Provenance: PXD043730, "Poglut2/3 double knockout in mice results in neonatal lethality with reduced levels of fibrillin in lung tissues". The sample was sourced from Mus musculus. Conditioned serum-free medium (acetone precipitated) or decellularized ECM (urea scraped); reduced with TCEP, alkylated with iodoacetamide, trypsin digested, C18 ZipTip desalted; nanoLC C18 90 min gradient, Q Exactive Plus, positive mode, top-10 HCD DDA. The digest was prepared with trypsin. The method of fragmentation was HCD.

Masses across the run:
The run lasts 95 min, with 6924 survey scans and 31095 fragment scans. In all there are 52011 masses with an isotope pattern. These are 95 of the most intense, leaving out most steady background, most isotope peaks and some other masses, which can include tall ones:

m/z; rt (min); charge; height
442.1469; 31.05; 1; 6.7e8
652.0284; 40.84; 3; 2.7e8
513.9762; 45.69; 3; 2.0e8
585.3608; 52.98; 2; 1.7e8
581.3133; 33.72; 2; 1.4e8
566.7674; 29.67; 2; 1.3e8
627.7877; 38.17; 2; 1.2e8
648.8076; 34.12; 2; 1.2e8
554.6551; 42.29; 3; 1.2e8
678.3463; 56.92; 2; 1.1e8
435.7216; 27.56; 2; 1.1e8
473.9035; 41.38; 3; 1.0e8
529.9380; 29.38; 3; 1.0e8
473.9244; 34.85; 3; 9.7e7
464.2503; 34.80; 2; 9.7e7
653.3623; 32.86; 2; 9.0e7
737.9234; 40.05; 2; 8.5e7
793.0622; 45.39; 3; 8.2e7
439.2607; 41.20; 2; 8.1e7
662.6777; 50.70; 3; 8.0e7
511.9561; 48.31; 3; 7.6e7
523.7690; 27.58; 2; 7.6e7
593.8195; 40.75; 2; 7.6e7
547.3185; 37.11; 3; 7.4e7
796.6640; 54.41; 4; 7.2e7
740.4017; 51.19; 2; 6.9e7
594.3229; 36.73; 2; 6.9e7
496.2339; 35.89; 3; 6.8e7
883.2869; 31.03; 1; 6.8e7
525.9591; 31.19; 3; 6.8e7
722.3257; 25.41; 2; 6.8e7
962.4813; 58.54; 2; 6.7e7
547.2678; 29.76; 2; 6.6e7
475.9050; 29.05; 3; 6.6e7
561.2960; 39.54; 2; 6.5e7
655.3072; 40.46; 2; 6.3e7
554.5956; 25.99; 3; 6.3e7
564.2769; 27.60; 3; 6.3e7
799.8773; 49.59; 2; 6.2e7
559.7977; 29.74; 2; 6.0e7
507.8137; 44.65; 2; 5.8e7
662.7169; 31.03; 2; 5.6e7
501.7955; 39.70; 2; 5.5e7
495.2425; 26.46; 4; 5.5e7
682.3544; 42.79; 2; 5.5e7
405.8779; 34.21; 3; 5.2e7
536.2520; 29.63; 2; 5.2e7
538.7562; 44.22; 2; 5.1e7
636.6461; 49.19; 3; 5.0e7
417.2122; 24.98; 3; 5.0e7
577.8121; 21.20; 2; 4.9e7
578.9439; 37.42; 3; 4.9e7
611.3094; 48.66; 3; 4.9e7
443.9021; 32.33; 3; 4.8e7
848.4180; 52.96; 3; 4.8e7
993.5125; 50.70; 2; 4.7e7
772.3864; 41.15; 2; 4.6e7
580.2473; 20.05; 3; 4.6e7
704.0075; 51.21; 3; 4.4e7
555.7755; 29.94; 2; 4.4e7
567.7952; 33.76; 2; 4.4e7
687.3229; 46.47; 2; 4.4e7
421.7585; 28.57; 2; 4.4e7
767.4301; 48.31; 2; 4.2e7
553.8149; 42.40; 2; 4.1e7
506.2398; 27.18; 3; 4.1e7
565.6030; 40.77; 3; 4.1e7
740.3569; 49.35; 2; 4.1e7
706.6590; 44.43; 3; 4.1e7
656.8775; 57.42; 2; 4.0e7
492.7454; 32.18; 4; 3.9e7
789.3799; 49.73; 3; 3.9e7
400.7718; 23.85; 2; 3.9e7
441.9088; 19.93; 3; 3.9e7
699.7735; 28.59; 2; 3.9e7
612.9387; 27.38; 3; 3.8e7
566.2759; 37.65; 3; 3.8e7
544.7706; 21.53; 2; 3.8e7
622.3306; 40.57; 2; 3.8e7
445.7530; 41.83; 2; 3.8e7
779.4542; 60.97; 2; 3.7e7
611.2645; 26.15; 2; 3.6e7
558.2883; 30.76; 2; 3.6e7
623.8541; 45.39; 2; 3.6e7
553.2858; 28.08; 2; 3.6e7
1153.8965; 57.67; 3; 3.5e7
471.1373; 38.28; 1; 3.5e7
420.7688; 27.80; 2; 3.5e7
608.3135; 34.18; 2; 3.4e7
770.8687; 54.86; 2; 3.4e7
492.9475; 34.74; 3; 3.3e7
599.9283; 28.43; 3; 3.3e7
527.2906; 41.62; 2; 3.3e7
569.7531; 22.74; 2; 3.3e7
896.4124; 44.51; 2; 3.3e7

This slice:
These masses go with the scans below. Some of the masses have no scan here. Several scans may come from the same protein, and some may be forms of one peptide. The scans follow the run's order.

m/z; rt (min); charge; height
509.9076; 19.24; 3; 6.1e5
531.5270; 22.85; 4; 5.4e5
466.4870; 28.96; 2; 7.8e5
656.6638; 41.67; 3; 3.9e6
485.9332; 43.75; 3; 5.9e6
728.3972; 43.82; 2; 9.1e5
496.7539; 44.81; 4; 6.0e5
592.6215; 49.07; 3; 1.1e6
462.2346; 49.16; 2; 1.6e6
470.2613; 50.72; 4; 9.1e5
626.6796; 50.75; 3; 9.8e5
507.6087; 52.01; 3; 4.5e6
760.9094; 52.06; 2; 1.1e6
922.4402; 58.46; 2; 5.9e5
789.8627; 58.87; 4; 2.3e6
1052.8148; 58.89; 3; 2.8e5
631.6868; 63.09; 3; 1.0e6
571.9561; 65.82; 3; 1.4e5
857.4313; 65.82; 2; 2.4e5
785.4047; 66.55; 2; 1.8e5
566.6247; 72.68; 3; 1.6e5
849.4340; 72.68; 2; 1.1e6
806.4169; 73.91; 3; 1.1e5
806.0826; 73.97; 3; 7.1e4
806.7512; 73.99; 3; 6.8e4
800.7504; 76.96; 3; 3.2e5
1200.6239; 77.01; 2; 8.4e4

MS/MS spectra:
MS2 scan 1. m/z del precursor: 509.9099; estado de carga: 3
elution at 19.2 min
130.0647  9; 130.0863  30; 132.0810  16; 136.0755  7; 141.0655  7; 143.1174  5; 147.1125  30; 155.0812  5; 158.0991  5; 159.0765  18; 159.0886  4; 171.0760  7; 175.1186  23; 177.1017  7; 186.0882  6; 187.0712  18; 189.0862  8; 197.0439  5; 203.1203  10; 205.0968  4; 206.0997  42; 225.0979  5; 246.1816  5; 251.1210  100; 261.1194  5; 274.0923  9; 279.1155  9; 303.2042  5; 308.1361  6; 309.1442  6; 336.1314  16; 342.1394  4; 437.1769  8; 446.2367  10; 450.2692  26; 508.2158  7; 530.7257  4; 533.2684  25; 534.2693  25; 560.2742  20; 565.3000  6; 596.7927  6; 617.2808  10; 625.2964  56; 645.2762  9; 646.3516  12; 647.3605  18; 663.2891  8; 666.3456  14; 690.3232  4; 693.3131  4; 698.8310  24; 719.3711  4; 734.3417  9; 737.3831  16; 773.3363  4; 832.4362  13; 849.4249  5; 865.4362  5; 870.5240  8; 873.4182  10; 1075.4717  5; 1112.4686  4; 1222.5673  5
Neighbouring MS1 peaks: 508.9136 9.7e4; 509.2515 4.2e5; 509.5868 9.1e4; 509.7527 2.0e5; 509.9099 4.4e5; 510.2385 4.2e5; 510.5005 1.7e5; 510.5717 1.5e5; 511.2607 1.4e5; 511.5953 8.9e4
Best hit: ESHTAHQATDFGVK
Estimated probability: 99%
Source protein: Plasminogen activator inhibitor 1 (Serpine1, P22777)
Fragment ions: [(130.0863, "y1-17"), (147.1125, "y1"), (450.2692, "y4"), (737.3831, "y7"), (336.1314, "b3-18"), (666.3456, "y6"), (645.2762, "b6-18"), (663.2891, "b6"), (437.1769, "b4-18"), (189.0862, "a2"), (508.2158, "b5-18"), (565.3000, "y5"), (303.2042, "y3"), (865.4362, "y8"), (246.1816, "y2"), (773.3363, "b7-18"), (530.7257, "b10-18^2+"), (719.3711, "y7-18")]

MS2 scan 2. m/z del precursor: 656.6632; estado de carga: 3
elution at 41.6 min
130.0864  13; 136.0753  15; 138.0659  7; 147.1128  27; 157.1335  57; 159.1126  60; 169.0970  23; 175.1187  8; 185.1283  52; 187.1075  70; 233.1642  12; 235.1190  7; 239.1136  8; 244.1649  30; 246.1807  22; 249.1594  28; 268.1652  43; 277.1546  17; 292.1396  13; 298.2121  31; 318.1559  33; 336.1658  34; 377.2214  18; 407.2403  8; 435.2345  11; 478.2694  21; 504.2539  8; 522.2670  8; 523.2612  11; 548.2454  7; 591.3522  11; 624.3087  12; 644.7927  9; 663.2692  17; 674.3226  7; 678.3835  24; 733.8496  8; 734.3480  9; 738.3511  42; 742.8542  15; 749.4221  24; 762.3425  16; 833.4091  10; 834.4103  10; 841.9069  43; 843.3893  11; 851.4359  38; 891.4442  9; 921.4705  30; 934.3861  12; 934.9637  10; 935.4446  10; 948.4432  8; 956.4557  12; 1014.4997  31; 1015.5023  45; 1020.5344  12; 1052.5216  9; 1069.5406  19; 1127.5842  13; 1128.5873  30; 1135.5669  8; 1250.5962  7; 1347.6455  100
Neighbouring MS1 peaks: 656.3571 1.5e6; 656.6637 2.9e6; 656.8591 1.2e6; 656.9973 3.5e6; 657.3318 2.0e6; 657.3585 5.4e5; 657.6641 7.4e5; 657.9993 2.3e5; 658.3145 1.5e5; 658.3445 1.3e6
Best hit: VSVPTHPDDVGDASLTMVK
Estimated probability: 99%
Source protein: Versican core protein (Vcan, Q62059)
Fragment ions: [(1347.6455, "y13"), (187.1075, "b2"), (159.1126, "a2"), (268.1652, "b3-18"), (841.9069, "y16^2+"), (336.1658, "int(PTH)"), (318.1559, "int(PTH-18)"), (921.4705, "y9"), (147.1128, "y1"), (678.3835, "y6"), (749.4221, "y7"), (169.0970, "b2-18"), (246.1807, "y2"), (478.2694, "y4"), (377.2214, "y3"), (663.2692, "int(PTHPDD)"), (742.8542, "y14^2+"), (130.0864, "y1-17"), (1020.5344, "y10"), (435.2345, "int(VPTH)"), (591.3522, "y5"), (934.9637, "y18^2+"), (834.4103, "b8 isotope"), (833.4091, "b8"), (734.3480, "y14-17^2+"), (891.4442, "y17^2+"), (1135.5669, "y11"), (239.1136, "int(TH)"), (948.4432, "b9"), (733.8496, "y14-18^2+"), (674.3226, "y13^2+"), (1250.5962, "y12"), (235.1190, "int(HP)"), (548.2454, "int(PTHPD)")]

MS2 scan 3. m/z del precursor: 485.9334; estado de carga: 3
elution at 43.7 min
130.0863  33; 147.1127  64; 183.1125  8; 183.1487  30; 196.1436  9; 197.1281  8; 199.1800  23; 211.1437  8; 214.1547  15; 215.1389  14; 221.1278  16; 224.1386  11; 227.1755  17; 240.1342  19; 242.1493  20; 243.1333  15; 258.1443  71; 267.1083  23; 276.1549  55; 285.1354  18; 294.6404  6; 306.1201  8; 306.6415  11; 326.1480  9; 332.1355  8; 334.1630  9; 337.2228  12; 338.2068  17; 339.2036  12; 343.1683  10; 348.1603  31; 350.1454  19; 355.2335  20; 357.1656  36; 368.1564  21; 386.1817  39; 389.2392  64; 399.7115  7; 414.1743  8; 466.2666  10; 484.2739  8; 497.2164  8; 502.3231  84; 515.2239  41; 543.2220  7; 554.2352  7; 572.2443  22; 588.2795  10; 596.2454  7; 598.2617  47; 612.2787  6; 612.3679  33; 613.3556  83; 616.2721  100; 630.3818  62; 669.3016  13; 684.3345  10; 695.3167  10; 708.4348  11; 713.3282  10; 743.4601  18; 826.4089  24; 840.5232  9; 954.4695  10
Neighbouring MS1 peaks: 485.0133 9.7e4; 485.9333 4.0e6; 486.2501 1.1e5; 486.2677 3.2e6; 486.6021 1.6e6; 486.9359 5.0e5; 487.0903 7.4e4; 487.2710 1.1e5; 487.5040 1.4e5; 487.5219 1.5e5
Best hit: TFHETPLQLLEK
Estimated probability: 99%
Source protein: Macrophage colony-stimulating factor 1 (Csf1, P07141)
Fragment ions: [(616.2721, "b5"), (502.3231, "y4"), (613.3556, "y5-17"), (258.1443, "y2-18"), (147.1127, "y1"), (389.2392, "y3"), (630.3818, "y5"), (276.1549, "y2"), (598.2617, "b5-18"), (515.2239, "b4"), (386.1817, "b3"), (357.1656, "b6^2+"), (130.0863, "y1-17"), (612.3679, "y5-18"), (348.1603, "b6-18^2+"), (183.1487, "int(PL-28)"), (826.4089, "b7"), (199.1800, "int(LL-28)"), (267.1083, "int(HE)"), (368.1564, "int(HET)"), (242.1493, "int(LQ)"), (355.2335, "int(LQL)"), (350.1454, "int(HET-18)"), (285.1354, "int(FH)"), (743.4601, "y6"), (227.1755, "int(LL)"), (221.1278, "a2"), (243.1333, "int(LE)"), (214.1547, "int(LQ-28)"), (215.1389, "int(LE-28)"), (339.2036, "int(PLQ)"), (713.3282, "b6"), (954.4695, "b8"), (588.2795, "a5"), (695.3167, "b6-18"), (840.5232, "y7"), (497.2164, "b4-18"), (484.2739, "int(QLLE)"), (211.1437, "int(PL)"), (414.1743, "int(FHE)")]

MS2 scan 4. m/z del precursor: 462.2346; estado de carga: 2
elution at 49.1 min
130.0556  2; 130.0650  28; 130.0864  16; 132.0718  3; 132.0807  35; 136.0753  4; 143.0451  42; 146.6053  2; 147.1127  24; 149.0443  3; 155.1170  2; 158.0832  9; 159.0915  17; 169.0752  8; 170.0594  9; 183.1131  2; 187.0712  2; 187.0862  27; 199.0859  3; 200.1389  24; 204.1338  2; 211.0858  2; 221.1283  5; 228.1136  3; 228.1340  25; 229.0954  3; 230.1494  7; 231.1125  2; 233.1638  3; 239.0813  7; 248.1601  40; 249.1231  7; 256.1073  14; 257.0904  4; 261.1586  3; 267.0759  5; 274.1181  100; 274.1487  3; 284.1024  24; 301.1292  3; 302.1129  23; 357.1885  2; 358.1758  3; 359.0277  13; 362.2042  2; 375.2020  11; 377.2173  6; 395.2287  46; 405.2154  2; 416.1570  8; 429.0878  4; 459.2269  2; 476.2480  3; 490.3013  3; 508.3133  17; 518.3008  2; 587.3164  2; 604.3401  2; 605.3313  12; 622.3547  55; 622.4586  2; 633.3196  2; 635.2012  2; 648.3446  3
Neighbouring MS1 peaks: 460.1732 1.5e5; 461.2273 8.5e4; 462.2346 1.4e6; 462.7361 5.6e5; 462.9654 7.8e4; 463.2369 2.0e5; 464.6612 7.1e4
Best hit: DWNIFTK
Estimated probability: 99%
Source protein: Macrophage colony-stimulating factor 1 (Csf1, P07141)
Fragment ions: [(274.1181, "a2"), (622.3547, "y5"), (395.2287, "y3"), (248.1601, "y2"), (228.1340, "int(NI)"), (147.1127, "y1"), (200.1389, "int(NI-28)"), (284.1024, "b2-18"), (302.1129, "b2"), (159.0915, "imm(W)"), (508.3133, "y4"), (130.0864, "y1-17"), (605.3313, "y5-17"), (375.2020, "int(NIF)"), (416.1570, "b3"), (230.1494, "y2-18"), (249.1231, "int(FT)"), (377.2173, "y3-18"), (221.1283, "int(FT-28)"), (476.2480, "int(NIFT)"), (261.1586, "int(IF)"), (233.1638, "int(IF-28)"), (490.3013, "y4-18"), (301.1292, "int(WN)"), (231.1125, "int(FT-18)"), (362.2042, "int(IFT)"), (604.3401, "y5-18")]

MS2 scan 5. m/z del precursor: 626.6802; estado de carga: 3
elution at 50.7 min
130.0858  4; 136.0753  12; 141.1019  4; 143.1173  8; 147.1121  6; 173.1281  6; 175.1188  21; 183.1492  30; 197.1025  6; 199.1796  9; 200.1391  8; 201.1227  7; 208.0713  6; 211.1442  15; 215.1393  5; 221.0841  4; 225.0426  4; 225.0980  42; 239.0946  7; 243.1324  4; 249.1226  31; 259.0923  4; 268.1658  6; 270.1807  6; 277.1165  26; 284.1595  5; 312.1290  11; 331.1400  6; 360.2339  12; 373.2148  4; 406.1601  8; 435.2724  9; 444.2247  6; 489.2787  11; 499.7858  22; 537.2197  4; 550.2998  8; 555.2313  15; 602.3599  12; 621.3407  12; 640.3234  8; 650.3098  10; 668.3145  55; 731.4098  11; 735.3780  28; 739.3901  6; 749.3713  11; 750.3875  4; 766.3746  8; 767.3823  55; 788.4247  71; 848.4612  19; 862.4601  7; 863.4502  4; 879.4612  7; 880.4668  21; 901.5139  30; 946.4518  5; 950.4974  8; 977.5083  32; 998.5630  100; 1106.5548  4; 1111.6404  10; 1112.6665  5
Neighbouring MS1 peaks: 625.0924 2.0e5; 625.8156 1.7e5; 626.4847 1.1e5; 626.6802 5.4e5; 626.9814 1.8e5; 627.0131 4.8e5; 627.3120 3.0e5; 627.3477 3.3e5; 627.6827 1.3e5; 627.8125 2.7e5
Best hit: SHSWGIVLPLGELEGKR
Estimated probability: 99%
Source protein: Macrophage colony-stimulating factor 1 (Csf1, P07141)
Fragment ions: [(998.5630, "y9"), (788.4247, "y7"), (668.3145, "b6"), (767.3823, "b7"), (225.0980, "b2"), (977.5083, "b9"), (901.5139, "y8"), (183.1492, "int(LP-28)"), (499.7858, "y9^2+"), (880.4668, "b8"), (175.1188, "y1"), (555.2313, "b5"), (211.1442, "int(LP)"), (360.2339, "y3"), (602.3599, "y5"), (489.2787, "y4"), (312.1290, "b3"), (749.3713, "b7-18"), (731.4098, "y6"), (1111.6404, "y10"), (650.3098, "b6-18"), (640.3234, "a6"), (862.4601, "b8-18"), (444.2247, "int(SWGI)"), (268.1658, "int(PLG)"), (331.1400, "int(SWG)"), (197.1025, "a2"), (270.1807, "int(GIV)"), (739.3901, "a7"), (215.1393, "int(EL-28)"), (537.2197, "b5-18"), (243.1324, "int(EL)")]
Apparently also in the isolation window: FEELNADLFR, 2+, precursor 627.31. Ions: b2 277.1165, b3 406.1601, y3 435.2724, y4 550.2998, y6 735.3780, y7 848.4612

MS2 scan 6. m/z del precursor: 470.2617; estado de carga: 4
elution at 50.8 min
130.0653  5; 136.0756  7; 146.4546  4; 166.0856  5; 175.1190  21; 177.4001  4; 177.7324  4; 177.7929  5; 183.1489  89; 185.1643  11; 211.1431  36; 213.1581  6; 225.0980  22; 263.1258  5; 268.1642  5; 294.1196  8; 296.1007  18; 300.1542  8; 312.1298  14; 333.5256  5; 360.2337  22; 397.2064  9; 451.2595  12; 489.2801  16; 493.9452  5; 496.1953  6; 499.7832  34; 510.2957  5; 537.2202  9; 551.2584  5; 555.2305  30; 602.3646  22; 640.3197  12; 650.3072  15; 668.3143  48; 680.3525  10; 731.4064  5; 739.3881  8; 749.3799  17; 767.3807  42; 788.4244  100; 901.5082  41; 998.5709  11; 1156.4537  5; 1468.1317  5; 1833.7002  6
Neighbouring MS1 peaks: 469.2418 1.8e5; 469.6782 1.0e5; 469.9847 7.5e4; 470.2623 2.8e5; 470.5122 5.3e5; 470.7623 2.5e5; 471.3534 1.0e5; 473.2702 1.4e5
Same neutral mass as scan 5, in a different charge state and at about the same time. Recurring here: scan 5's y3, y4, y5, y6, y7, y8, y9 and y9^2+.
Best hit: SHSWGIVLPLGELEGKR
Estimated probability: 99%
Source protein: Macrophage colony-stimulating factor 1 (Csf1, P07141)
Fragment ions: [(788.4244, "y7"), (183.1489, "int(LP-28)"), (668.3143, "b6"), (767.3807, "b7"), (901.5082, "y8"), (211.1431, "int(LP)"), (499.7832, "y9^2+"), (555.2305, "b5"), (602.3646, "y5"), (225.0980, "b2"), (360.2337, "y3"), (175.1190, "y1"), (749.3799, "b7-18"), (489.2801, "y4"), (650.3072, "b6-18"), (312.1298, "b3"), (640.3197, "a6"), (451.2595, "y8^2+"), (185.1643, "int(IV-28)"), (998.5709, "y9"), (397.2064, "int(PLGE)"), (537.2202, "b5-18"), (739.3881, "a7"), (300.1542, "int(LGE)"), (294.1196, "b3-18"), (213.1581, "int(IV)"), (268.1642, "int(PLG)"), (731.4064, "y6"), (510.2957, "int(PLGEL)"), (333.5256, "y9^3+")]

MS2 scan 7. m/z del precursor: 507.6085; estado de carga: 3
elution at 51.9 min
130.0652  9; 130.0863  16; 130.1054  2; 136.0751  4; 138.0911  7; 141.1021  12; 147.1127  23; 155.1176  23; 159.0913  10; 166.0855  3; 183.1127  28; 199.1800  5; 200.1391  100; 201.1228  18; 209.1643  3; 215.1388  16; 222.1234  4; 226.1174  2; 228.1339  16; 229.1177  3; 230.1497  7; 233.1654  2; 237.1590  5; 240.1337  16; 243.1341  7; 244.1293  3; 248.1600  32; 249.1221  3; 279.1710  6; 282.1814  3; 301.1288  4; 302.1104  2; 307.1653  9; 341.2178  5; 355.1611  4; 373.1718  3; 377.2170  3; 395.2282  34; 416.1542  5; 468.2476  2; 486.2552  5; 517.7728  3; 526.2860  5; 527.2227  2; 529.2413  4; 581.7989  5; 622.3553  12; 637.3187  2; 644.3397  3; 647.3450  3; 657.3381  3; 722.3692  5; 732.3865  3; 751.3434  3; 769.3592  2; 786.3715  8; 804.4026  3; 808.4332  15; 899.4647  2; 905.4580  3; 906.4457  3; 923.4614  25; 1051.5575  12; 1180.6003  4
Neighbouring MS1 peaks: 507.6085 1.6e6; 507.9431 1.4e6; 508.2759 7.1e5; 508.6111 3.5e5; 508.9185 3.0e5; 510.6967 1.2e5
Against scan 4, this peptide measures about 597.35 Da heavier. Recurring here: scan 4's y1, y2, y3 and y5. Moved by the same mass: scan 4's b2 to 899.4647 (b7 here).
Best hit: NLLEKDWNIFTK
Estimated probability: 99%
Source protein: Macrophage colony-stimulating factor 1 (Csf1, P07141)
Fragment ions: [(200.1391, "a2"), (395.2282, "y3"), (248.1600, "y2"), (923.4614, "y7"), (147.1127, "y1"), (228.1339, "b2"), (130.0863, "y1-17"), (215.1388, "int(LE-28)"), (808.4332, "y6"), (622.3553, "y5"), (1051.5575, "y8"), (159.0913, "imm(W)"), (243.1341, "int(LE)"), (230.1497, "y2-18"), (486.2552, "int(LEKD)"), (341.2178, "b3"), (526.2860, "y8^2+"), (581.7989, "y9-18^2+"), (416.1542, "int(DWN)"), (529.2413, "int(DWNI)"), (355.1611, "int(EKD-18)"), (1180.6003, "y9"), (301.1288, "int(WN)"), (249.1221, "int(FT)"), (905.4580, "y7-18"), (517.7728, "y8-17^2+"), (647.3450, "y10^2+"), (377.2170, "y3-18"), (244.1293, "int(KD)"), (373.1718, "int(EKD)"), (899.4647, "b7")]

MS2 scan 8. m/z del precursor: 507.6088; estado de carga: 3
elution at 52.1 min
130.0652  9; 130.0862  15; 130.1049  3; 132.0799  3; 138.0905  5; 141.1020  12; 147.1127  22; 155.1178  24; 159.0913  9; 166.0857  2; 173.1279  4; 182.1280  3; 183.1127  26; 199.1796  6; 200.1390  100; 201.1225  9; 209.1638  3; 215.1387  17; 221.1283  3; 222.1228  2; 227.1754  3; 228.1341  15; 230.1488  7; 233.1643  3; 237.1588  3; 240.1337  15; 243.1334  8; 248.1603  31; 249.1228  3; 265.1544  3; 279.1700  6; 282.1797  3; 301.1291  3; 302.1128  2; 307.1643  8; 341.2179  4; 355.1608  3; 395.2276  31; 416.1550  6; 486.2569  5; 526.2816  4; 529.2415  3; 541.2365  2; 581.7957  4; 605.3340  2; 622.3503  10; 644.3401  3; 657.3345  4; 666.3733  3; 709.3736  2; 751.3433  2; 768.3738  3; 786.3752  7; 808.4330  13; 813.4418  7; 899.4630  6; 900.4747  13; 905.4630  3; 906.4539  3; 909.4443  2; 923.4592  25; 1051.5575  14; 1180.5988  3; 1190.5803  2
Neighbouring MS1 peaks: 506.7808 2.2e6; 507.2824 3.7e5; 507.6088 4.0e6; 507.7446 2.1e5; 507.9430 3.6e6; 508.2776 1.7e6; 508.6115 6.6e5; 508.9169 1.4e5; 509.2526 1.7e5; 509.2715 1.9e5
The same precursor as scan 7 and at about the same time. The peaks in common include scan 7's y2, y3, y5, y6, y7, y8, y8^2+ and y9.
Best hit: NLLEKDWNIFTK
Estimated probability: 99%
Source protein: Macrophage colony-stimulating factor 1 (Csf1, P07141)
Fragment ions: [(200.1390, "a2"), (248.1603, "y2"), (395.2276, "y3"), (923.4592, "y7"), (147.1127, "y1"), (215.1387, "int(LE-28)"), (130.0862, "y1-17"), (228.1341, "b2"), (1051.5575, "y8"), (808.4330, "y6"), (622.3503, "y5"), (159.0913, "imm(W)"), (243.1334, "int(LE)"), (230.1488, "y2-18"), (416.1550, "int(DWN)"), (899.4630, "b7"), (199.1796, "int(LL-28)"), (486.2569, "int(LEKD)"), (341.2179, "b3"), (526.2816, "y8^2+"), (581.7957, "y9-18^2+"), (221.1283, "int(FT-28)"), (249.1228, "int(FT)"), (301.1291, "int(WN)"), (227.1754, "int(LL)"), (529.2415, "int(DWNI)"), (1180.5988, "y9"), (605.3340, "y5-17"), (302.1128, "int(DW)")]

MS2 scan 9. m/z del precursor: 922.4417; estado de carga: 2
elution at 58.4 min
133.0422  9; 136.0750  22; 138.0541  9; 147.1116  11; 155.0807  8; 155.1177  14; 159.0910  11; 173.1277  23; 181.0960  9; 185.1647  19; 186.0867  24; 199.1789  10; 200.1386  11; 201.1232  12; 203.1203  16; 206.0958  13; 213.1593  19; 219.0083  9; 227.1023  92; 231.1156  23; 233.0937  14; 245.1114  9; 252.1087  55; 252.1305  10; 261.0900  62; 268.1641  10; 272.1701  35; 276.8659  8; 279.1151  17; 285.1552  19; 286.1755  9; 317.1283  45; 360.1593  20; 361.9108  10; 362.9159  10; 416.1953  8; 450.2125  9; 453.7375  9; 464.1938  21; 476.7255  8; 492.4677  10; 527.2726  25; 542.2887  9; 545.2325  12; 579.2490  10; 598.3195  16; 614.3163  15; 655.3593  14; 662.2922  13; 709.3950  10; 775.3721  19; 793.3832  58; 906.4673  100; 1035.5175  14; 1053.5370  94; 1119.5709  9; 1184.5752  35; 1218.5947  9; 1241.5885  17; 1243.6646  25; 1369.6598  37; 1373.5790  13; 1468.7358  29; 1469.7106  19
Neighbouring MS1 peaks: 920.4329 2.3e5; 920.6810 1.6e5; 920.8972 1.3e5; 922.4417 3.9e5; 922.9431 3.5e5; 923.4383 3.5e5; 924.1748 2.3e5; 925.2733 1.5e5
Best hit: HNPTETILFMGQVMEP
Estimated probability: 99%
Source protein: Plasminogen activator inhibitor 1 (Serpine1, P22777)
Fragment ions: [(906.4673, "b8"), (1053.5370, "b9"), (227.1023, "y2-18"), (261.0900, "int(ME)"), (793.3832, "b7"), (252.1087, "b2"), (317.1283, "int(MGQ)"), (1369.6598, "b12"), (1184.5752, "b10"), (1468.7358, "b13"), (527.2726, "b9^2+"), (186.0867, "int(GQ)"), (231.1156, "int(VM)"), (464.1938, "int(FMGQ)"), (360.1593, "int(VME)"), (285.1552, "int(GQV)"), (775.3721, "b7-18"), (279.1151, "int(FM)"), (1241.5885, "b11"), (203.1203, "int(VM-28)"), (1035.5175, "b9-18"), (233.0937, "int(ME-28)"), (662.2922, "b6-18"), (579.2490, "b5"), (245.1114, "y2"), (453.7375, "b8^2+"), (450.2125, "b4"), (416.1953, "int(MGQV)")]

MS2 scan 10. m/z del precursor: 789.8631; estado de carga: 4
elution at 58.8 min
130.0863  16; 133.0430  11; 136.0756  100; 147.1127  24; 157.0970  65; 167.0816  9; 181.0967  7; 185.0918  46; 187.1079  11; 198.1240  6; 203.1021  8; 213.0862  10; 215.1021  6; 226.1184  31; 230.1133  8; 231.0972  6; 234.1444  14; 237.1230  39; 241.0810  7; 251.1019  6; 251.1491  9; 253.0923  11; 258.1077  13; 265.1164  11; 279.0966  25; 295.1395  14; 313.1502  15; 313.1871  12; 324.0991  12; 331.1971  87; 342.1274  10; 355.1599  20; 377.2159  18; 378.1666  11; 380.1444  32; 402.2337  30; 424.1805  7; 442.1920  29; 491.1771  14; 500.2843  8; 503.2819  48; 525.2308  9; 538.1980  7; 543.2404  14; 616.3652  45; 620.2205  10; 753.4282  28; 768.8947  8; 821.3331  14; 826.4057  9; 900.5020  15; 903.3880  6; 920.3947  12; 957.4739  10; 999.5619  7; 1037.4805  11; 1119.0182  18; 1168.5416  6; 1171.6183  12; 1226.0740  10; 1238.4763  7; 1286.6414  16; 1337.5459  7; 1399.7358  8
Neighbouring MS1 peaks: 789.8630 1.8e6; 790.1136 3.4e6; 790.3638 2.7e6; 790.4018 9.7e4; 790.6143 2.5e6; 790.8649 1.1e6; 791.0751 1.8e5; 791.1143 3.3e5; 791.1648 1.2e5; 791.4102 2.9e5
Best hit: SPQETYDVYC(cam)YVDHLDGDVFHITAPSK
Estimated probability: 99%
Source protein: Versican core protein (Vcan, Q62059)
Fragment ions: [(136.0756, "imm(Y)"), (331.1971, "y3"), (157.0970, "a2"), (503.2819, "y5"), (185.0918, "b2"), (616.3652, "y6"), (237.1230, "int(TY-28)"), (380.1444, "int(TYD)"), (226.1184, "int(PQ)"), (402.2337, "y4"), (442.1920, "b4"), (753.4282, "y7"), (279.0966, "int(YD)"), (147.1127, "y1"), (355.1599, "int(PQE)"), (1119.0182, "y19^2+"), (377.2159, "y7^2+"), (130.0863, "y1-17"), (1286.6414, "y12"), (313.1502, "b3"), (900.5020, "y8"), (543.2404, "b5"), (234.1444, "y2"), (821.3331, "b7"), (295.1395, "b3-18"), (258.1077, "int(QE)"), (1171.6183, "y11"), (313.1871, "y3-18"), (920.3947, "b8"), (324.0991, "int(YC(cam))"), (253.0923, "int(DH)"), (265.1164, "int(TY)"), (1037.4805, "y18^2+"), (187.1079, "int(DV-28)"), (133.0430, "imm(C(cam))"), (378.1666, "int(YDV)"), (213.0862, "int(ET-18)"), (957.4739, "y17^2+"), (1226.0740, "y21^2+"), (167.0816, "b2-18"), (251.1491, "int(HL)"), (826.4057, "y15^2+"), (525.2308, "b5-18"), (500.2843, "y9^2+"), (230.1133, "int(QE-28)"), (203.1021, "int(ET-28)"), (768.8947, "y14^2+"), (999.5619, "y9"), (424.1805, "b4-18"), (538.1980, "int(DVYC(cam))"), (198.1240, "int(PQ-28)"), (251.1019, "int(YD-28)"), (1168.5416, "y20^2+"), (215.1021, "int(DV)"), (231.0972, "int(ET)")]

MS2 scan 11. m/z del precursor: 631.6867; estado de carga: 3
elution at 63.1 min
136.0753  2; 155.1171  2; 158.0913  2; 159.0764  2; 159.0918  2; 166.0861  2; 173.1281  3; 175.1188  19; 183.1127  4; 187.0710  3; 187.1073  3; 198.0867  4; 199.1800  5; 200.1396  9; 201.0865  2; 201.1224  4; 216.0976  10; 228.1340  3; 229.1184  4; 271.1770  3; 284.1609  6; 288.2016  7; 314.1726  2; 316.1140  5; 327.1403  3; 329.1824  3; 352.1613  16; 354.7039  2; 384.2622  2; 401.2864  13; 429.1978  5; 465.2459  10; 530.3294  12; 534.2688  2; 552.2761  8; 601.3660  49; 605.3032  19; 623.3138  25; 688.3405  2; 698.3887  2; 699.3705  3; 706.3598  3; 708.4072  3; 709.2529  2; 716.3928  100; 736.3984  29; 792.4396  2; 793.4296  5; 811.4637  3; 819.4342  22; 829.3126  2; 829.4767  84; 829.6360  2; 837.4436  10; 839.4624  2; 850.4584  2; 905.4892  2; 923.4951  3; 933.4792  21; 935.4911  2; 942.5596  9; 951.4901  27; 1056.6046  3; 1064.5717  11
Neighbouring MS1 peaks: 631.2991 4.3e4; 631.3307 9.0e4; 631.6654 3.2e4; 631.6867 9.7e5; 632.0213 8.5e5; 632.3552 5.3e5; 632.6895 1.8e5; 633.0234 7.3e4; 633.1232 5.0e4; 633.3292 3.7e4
Best hit: DVHLSALTNILDAELIR
Estimated probability: 99%
Source protein: Plasminogen activator inhibitor 1 (Serpine1, P22777)
Fragment ions: [(716.3928, "y6"), (829.4767, "y7"), (601.3660, "y5"), (736.3984, "b7"), (951.4901, "b9"), (623.3138, "b6"), (819.4342, "b8-18"), (933.4792, "b9-18"), (175.1188, "y1"), (605.3032, "b6-18"), (352.1613, "b3"), (401.2864, "y3"), (530.3294, "y4"), (1064.5717, "b10"), (465.2459, "b4"), (837.4436, "b8"), (216.0976, "int(TN)"), (200.1396, "int(NI-28)"), (942.5596, "y8"), (552.2761, "b5"), (288.2016, "y2"), (316.1140, "int(DAE)"), (429.1978, "int(LDAE)"), (229.1184, "int(LD)"), (198.0867, "int(TN-18)"), (201.1224, "int(LS)"), (183.1127, "int(LS-18)"), (923.4951, "a9"), (811.4637, "y7-18"), (187.1073, "a2"), (228.1340, "int(NI)"), (1056.6046, "y9"), (271.1770, "y2-17"), (329.1824, "int(LTN)"), (173.1281, "int(LS-28)"), (708.4072, "a7"), (187.0710, "int(DA)"), (699.3705, "y6-17"), (159.0764, "int(SA)"), (534.2688, "b5-18"), (698.3887, "y6-18"), (384.2622, "y3-17"), (201.0865, "int(AE)"), (158.0913, "y1-17"), (314.1726, "int(AEL)")]

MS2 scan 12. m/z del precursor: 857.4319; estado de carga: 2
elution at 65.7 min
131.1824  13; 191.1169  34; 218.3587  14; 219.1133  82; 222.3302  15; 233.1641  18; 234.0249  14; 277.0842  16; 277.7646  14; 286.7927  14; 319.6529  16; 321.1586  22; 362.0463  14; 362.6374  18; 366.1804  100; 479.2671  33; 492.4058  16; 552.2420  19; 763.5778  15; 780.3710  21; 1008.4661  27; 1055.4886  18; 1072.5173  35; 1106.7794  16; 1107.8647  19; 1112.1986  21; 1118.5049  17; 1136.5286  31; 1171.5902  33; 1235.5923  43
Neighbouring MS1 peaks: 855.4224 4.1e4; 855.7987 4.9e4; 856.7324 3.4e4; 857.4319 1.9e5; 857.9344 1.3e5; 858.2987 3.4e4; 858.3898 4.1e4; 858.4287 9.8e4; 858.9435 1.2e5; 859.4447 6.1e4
Best hit: AFFLVQDIIDETM(ox)R
Estimated probability: 99%
Source protein: Macrophage colony-stimulating factor 1 (Csf1, P07141)
Fragment ions: [(366.1804, "b3"), (219.1133, "b2"), (1235.5923, "y10"), (191.1169, "a2"), (479.2671, "b4"), (1171.5902, "y10-64"), (1136.5286, "y9"), (1008.4661, "y8"), (552.2420, "y4"), (1118.5049, "y9-18")]

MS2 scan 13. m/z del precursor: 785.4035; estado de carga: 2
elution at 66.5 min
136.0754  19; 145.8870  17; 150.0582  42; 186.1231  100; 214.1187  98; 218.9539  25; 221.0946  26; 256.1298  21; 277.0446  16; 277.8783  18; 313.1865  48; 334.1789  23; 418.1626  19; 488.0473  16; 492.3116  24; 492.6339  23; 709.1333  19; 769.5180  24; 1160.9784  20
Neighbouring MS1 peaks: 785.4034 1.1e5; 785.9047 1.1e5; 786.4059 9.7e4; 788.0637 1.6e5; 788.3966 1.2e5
Best hit: NVVFSPYGVSSVLAM
Estimated probability: 90%
Source protein: Plasminogen activator inhibitor 1 (Serpine1, P22777)
Fragment ions: [(186.1231, "a2"), (214.1187, "b2"), (313.1865, "b3"), (150.0582, "y1"), (221.0946, "y2"), (334.1789, "y3"), (136.0754, "imm(Y)")]

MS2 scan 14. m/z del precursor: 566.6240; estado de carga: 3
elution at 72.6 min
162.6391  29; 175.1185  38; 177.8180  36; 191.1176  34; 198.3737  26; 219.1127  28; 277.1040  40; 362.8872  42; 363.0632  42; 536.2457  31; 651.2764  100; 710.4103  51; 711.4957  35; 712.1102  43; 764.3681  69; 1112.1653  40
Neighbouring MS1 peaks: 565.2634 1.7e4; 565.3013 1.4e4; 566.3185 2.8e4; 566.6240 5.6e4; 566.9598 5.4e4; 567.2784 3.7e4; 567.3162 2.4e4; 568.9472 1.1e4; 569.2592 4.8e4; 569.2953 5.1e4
Best hit: AFFLVQDIIDETMR
Estimated probability: 90%
Source protein: Macrophage colony-stimulating factor 1 (Csf1, P07141)
Fragment ions: [(651.2764, "y5"), (764.3681, "y6"), (175.1185, "y1"), (191.1176, "a2"), (536.2457, "y4"), (219.1127, "b2")]

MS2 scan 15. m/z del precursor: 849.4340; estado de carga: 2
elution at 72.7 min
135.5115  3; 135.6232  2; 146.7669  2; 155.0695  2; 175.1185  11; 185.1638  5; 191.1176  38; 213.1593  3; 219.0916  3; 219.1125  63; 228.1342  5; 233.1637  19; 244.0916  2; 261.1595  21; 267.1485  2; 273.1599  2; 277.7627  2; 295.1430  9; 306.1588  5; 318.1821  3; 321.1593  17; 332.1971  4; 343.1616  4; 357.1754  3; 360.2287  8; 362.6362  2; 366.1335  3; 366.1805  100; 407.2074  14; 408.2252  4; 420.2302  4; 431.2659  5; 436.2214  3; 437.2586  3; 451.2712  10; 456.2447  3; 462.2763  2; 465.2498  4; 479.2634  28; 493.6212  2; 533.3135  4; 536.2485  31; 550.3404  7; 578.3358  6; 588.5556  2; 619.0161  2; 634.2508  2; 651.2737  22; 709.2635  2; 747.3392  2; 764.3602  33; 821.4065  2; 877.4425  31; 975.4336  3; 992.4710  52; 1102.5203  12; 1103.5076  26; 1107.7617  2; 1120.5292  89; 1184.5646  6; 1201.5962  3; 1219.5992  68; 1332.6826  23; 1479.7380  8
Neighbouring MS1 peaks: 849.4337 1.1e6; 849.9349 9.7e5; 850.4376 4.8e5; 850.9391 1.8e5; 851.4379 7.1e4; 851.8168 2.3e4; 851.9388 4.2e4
The same neutral mass as scan 14, in a different charge state and at about the same time. The peaks in common include scan 14's b2, y1, y4, y5 and y6.
Best hit: AFFLVQDIIDETMR
Estimated probability: 99%
Source protein: Macrophage colony-stimulating factor 1 (Csf1, P07141)
Fragment ions: [(366.1805, "b3"), (1120.5292, "y9"), (1219.5992, "y10"), (219.1125, "b2"), (992.4710, "y8"), (191.1176, "a2"), (764.3602, "y6"), (536.2485, "y4"), (877.4425, "y7"), (479.2634, "b4"), (1103.5076, "y9-17"), (1332.6826, "y11"), (651.2737, "y5"), (261.1595, "int(FL)"), (233.1637, "int(FL-28)"), (407.2074, "y3"), (1102.5203, "y9-18"), (175.1185, "y1"), (451.2712, "a4"), (295.1430, "int(FF)"), (1479.7380, "y12"), (360.2287, "int(FLV)"), (550.3404, "a5"), (578.3358, "b5"), (185.1638, "int(LV-28)"), (228.1342, "int(VQ)"), (306.1588, "y2"), (343.1616, "int(VQD)"), (408.2252, "int(FFL)"), (213.1593, "int(LV)"), (357.1754, "int(QDI)"), (1201.5962, "y10-18"), (456.2447, "int(LVQD)"), (747.3392, "y6-17"), (267.1485, "int(FF-28)"), (244.0916, "int(QD)"), (634.2508, "y5-17")]

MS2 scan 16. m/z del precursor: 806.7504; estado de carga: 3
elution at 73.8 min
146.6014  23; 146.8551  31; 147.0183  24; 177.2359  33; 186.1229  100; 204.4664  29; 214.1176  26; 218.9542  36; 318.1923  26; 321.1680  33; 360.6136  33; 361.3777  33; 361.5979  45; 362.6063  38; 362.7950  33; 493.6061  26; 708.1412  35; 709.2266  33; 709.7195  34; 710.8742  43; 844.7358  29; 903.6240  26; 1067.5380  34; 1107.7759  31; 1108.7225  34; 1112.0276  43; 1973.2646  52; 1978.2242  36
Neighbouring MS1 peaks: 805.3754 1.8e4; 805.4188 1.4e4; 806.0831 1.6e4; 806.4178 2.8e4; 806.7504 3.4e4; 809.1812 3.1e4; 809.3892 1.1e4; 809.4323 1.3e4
Best hit: NVVFSPYGVSSVLAM(ox)LQMTTAGK via the M+2 peak
Estimated probability: 20%
Could also be: NVVFSPYGVSSVLAMLQM(ox)TTAGK via the M+2 peak - 15%
Source protein: Plasminogen activator inhibitor 1 (Serpine1, P22777), if the peptide is right
Fragment ions, taking the likeliest candidate: [(186.1229, "a2"), (1067.5380, "y10"), (214.1176, "b2")]

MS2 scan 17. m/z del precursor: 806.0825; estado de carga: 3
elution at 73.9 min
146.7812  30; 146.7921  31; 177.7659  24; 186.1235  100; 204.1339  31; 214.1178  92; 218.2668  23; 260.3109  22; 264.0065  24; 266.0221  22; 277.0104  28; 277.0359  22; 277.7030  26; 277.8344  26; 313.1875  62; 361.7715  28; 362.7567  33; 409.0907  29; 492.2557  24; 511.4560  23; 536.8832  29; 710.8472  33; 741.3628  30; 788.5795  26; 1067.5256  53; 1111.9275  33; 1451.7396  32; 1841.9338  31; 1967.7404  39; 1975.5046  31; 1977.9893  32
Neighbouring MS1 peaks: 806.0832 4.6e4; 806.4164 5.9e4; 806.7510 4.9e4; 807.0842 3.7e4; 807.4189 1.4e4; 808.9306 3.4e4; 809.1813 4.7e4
Best hit: NVVFSPYGVSSVLAM(ox)LQMTTAGK
Estimated probability: 30%
Could also be: NVVFSPYGVSSVLAMLQM(ox)TTAGK - 30%
Source protein: Plasminogen activator inhibitor 1 (Serpine1, P22777), if the peptide is right
Fragment ions, taking the likeliest candidate: [(186.1235, "a2"), (214.1178, "b2"), (313.1875, "b3"), (1067.5256, "y10"), (204.1339, "y2")]

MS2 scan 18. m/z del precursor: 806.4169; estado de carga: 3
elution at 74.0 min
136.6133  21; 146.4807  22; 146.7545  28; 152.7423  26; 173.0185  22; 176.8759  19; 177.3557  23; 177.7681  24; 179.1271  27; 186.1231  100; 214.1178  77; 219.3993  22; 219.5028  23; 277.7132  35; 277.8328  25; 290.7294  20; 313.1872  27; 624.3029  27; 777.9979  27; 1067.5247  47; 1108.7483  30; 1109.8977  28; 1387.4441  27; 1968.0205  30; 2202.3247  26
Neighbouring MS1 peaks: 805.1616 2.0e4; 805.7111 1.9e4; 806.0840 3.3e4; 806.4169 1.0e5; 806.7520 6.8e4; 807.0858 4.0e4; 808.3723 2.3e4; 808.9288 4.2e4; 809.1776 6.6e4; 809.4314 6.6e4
Best hit: NVVFSPYGVSSVLAMLQM(ox)TTAGK via the M+1 peak
Estimated probability: 55%
Source protein: Plasminogen activator inhibitor 1 (Serpine1, P22777), if the peptide is right
Fragment ions: [(186.1231, "a2"), (214.1178, "b2"), (1067.5247, "y10"), (624.3029, "y6"), (313.1872, "b3")]

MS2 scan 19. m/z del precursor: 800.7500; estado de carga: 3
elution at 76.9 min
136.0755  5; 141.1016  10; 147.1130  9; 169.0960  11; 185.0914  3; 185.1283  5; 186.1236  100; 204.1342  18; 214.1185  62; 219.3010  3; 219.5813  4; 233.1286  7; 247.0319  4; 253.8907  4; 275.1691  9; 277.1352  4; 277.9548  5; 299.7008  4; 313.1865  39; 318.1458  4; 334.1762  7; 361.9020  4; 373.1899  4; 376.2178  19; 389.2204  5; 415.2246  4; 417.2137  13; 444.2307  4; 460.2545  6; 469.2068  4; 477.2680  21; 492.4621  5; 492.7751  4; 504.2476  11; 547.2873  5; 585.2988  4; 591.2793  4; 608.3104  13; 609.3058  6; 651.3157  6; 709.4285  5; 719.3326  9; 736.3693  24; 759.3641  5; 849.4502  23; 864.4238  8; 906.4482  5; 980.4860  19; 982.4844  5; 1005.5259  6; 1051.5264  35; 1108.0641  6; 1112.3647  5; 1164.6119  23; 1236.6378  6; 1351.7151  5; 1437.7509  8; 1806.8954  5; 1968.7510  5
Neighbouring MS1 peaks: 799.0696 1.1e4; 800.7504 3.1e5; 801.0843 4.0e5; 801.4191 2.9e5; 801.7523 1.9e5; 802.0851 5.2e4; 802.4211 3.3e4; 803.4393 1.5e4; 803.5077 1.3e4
Against scan 13, the neutral mass is about 830.44 Da heavier. The peaks in common include scan 13's b2 and b3. Shifted by that mass: scan 13's y1 to 980.4860 (y9 here), y2 to 1051.5264 (y10 here), y3 to 1164.6119 (y11 here).
Best hit: NVVFSPYGVSSVLAMLQMTTAGK
Estimated probability: 99%
Source protein: Plasminogen activator inhibitor 1 (Serpine1, P22777)
Fragment ions: [(186.1236, "a2"), (214.1185, "b2"), (313.1865, "b3"), (1051.5264, "y10"), (736.3693, "y7"), (1164.6119, "y11"), (849.4502, "y8"), (477.2680, "y5"), (980.4860, "y9"), (376.2178, "y4"), (204.1342, "y2"), (608.3104, "y6"), (417.2137, "int(PYGV)"), (504.2476, "int(PYGVS)"), (275.1691, "y3"), (719.3326, "y7-17"), (147.1130, "y1"), (1437.7509, "y14"), (864.4238, "b8"), (334.1762, "int(VFS)"), (1236.6378, "b12"), (460.2545, "b4"), (136.0755, "imm(Y)"), (547.2873, "b5"), (185.1283, "int(LA)"), (591.2793, "y6-17"), (318.1458, "int(PYG)"), (373.1899, "int(MLQ)"), (444.2307, "int(AMLQ)"), (185.0914, "int(SP)")]

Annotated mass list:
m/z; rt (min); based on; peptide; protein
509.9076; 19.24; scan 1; ESHTAHQATDFGVK; Serpine1
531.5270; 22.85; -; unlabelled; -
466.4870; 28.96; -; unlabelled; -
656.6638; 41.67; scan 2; VSVPTHPDDVGDASLTMVK; Vcan
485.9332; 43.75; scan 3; TFHETPLQLLEK; Csf1
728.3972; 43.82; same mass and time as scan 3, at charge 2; TFHETPLQLLEK; Csf1
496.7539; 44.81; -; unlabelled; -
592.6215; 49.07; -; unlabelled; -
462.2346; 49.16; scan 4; DWNIFTK; Csf1
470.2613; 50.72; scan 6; SHSWGIVLPLGELEGKR; Csf1
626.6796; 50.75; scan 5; SHSWGIVLPLGELEGKR; Csf1
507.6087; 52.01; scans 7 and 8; NLLEKDWNIFTK; Csf1
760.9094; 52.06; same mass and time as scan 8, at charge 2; NLLEKDWNIFTK; Csf1
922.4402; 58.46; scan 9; HNPTETILFMGQVMEP; Serpine1
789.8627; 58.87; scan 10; SPQETYDVYC(cam)YVDHLDGDVFHITAPSK; Vcan
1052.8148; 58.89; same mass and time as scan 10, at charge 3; SPQETYDVYC(cam)YVDHLDGDVFHITAPSK; Vcan
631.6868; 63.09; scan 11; DVHLSALTNILDAELIR; Serpine1
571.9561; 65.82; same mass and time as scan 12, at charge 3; AFFLVQDIIDETM(ox)R; Csf1
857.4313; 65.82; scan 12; AFFLVQDIIDETM(ox)R; Csf1
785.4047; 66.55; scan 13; NVVFSPYGVSSVLAM; Serpine1
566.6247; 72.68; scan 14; AFFLVQDIIDETMR; Csf1
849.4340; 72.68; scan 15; AFFLVQDIIDETMR; Csf1
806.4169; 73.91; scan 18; NVVFSPYGVSSVLAMLQM(ox)TTAGK via the M+1 peak (uncertain); Serpine1, if the peptide is right
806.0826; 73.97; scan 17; NVVFSPYGVSSVLAM(ox)LQMTTAGK (only a guess); Serpine1, if the peptide is right
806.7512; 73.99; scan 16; NVVFSPYGVSSVLAM(ox)LQMTTAGK via the M+2 peak (only a guess); Serpine1, if the peptide is right
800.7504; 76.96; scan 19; NVVFSPYGVSSVLAMLQMTTAGK; Serpine1
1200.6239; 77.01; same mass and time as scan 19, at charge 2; NVVFSPYGVSSVLAMLQMTTAGK; Serpine1

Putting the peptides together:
- Scans 1, 9, 11, 13 and 19: 5 peptides of Plasminogen activator inhibitor 1 (Serpine1, P22777). These scans cover residues 28-41, 54-76, 267-283 and 387-402 of its 402 residues. Scans 16, 17 and 18 may belong here too.
- Scans 2 and 10: 2 peptides of Versican core protein (Vcan, Q62059). These scans cover residues 101-119 and 234-260 of its 3357 residues.
- Scans 3, 4, 5, 6, 7, 8, 12, 14 and 15: 5 peptides of Macrophage colony-stimulating factor 1 (Csf1, P07141). These scans cover residues 85-98, 137-148, 158-169 and 425-441 of its 552 residues.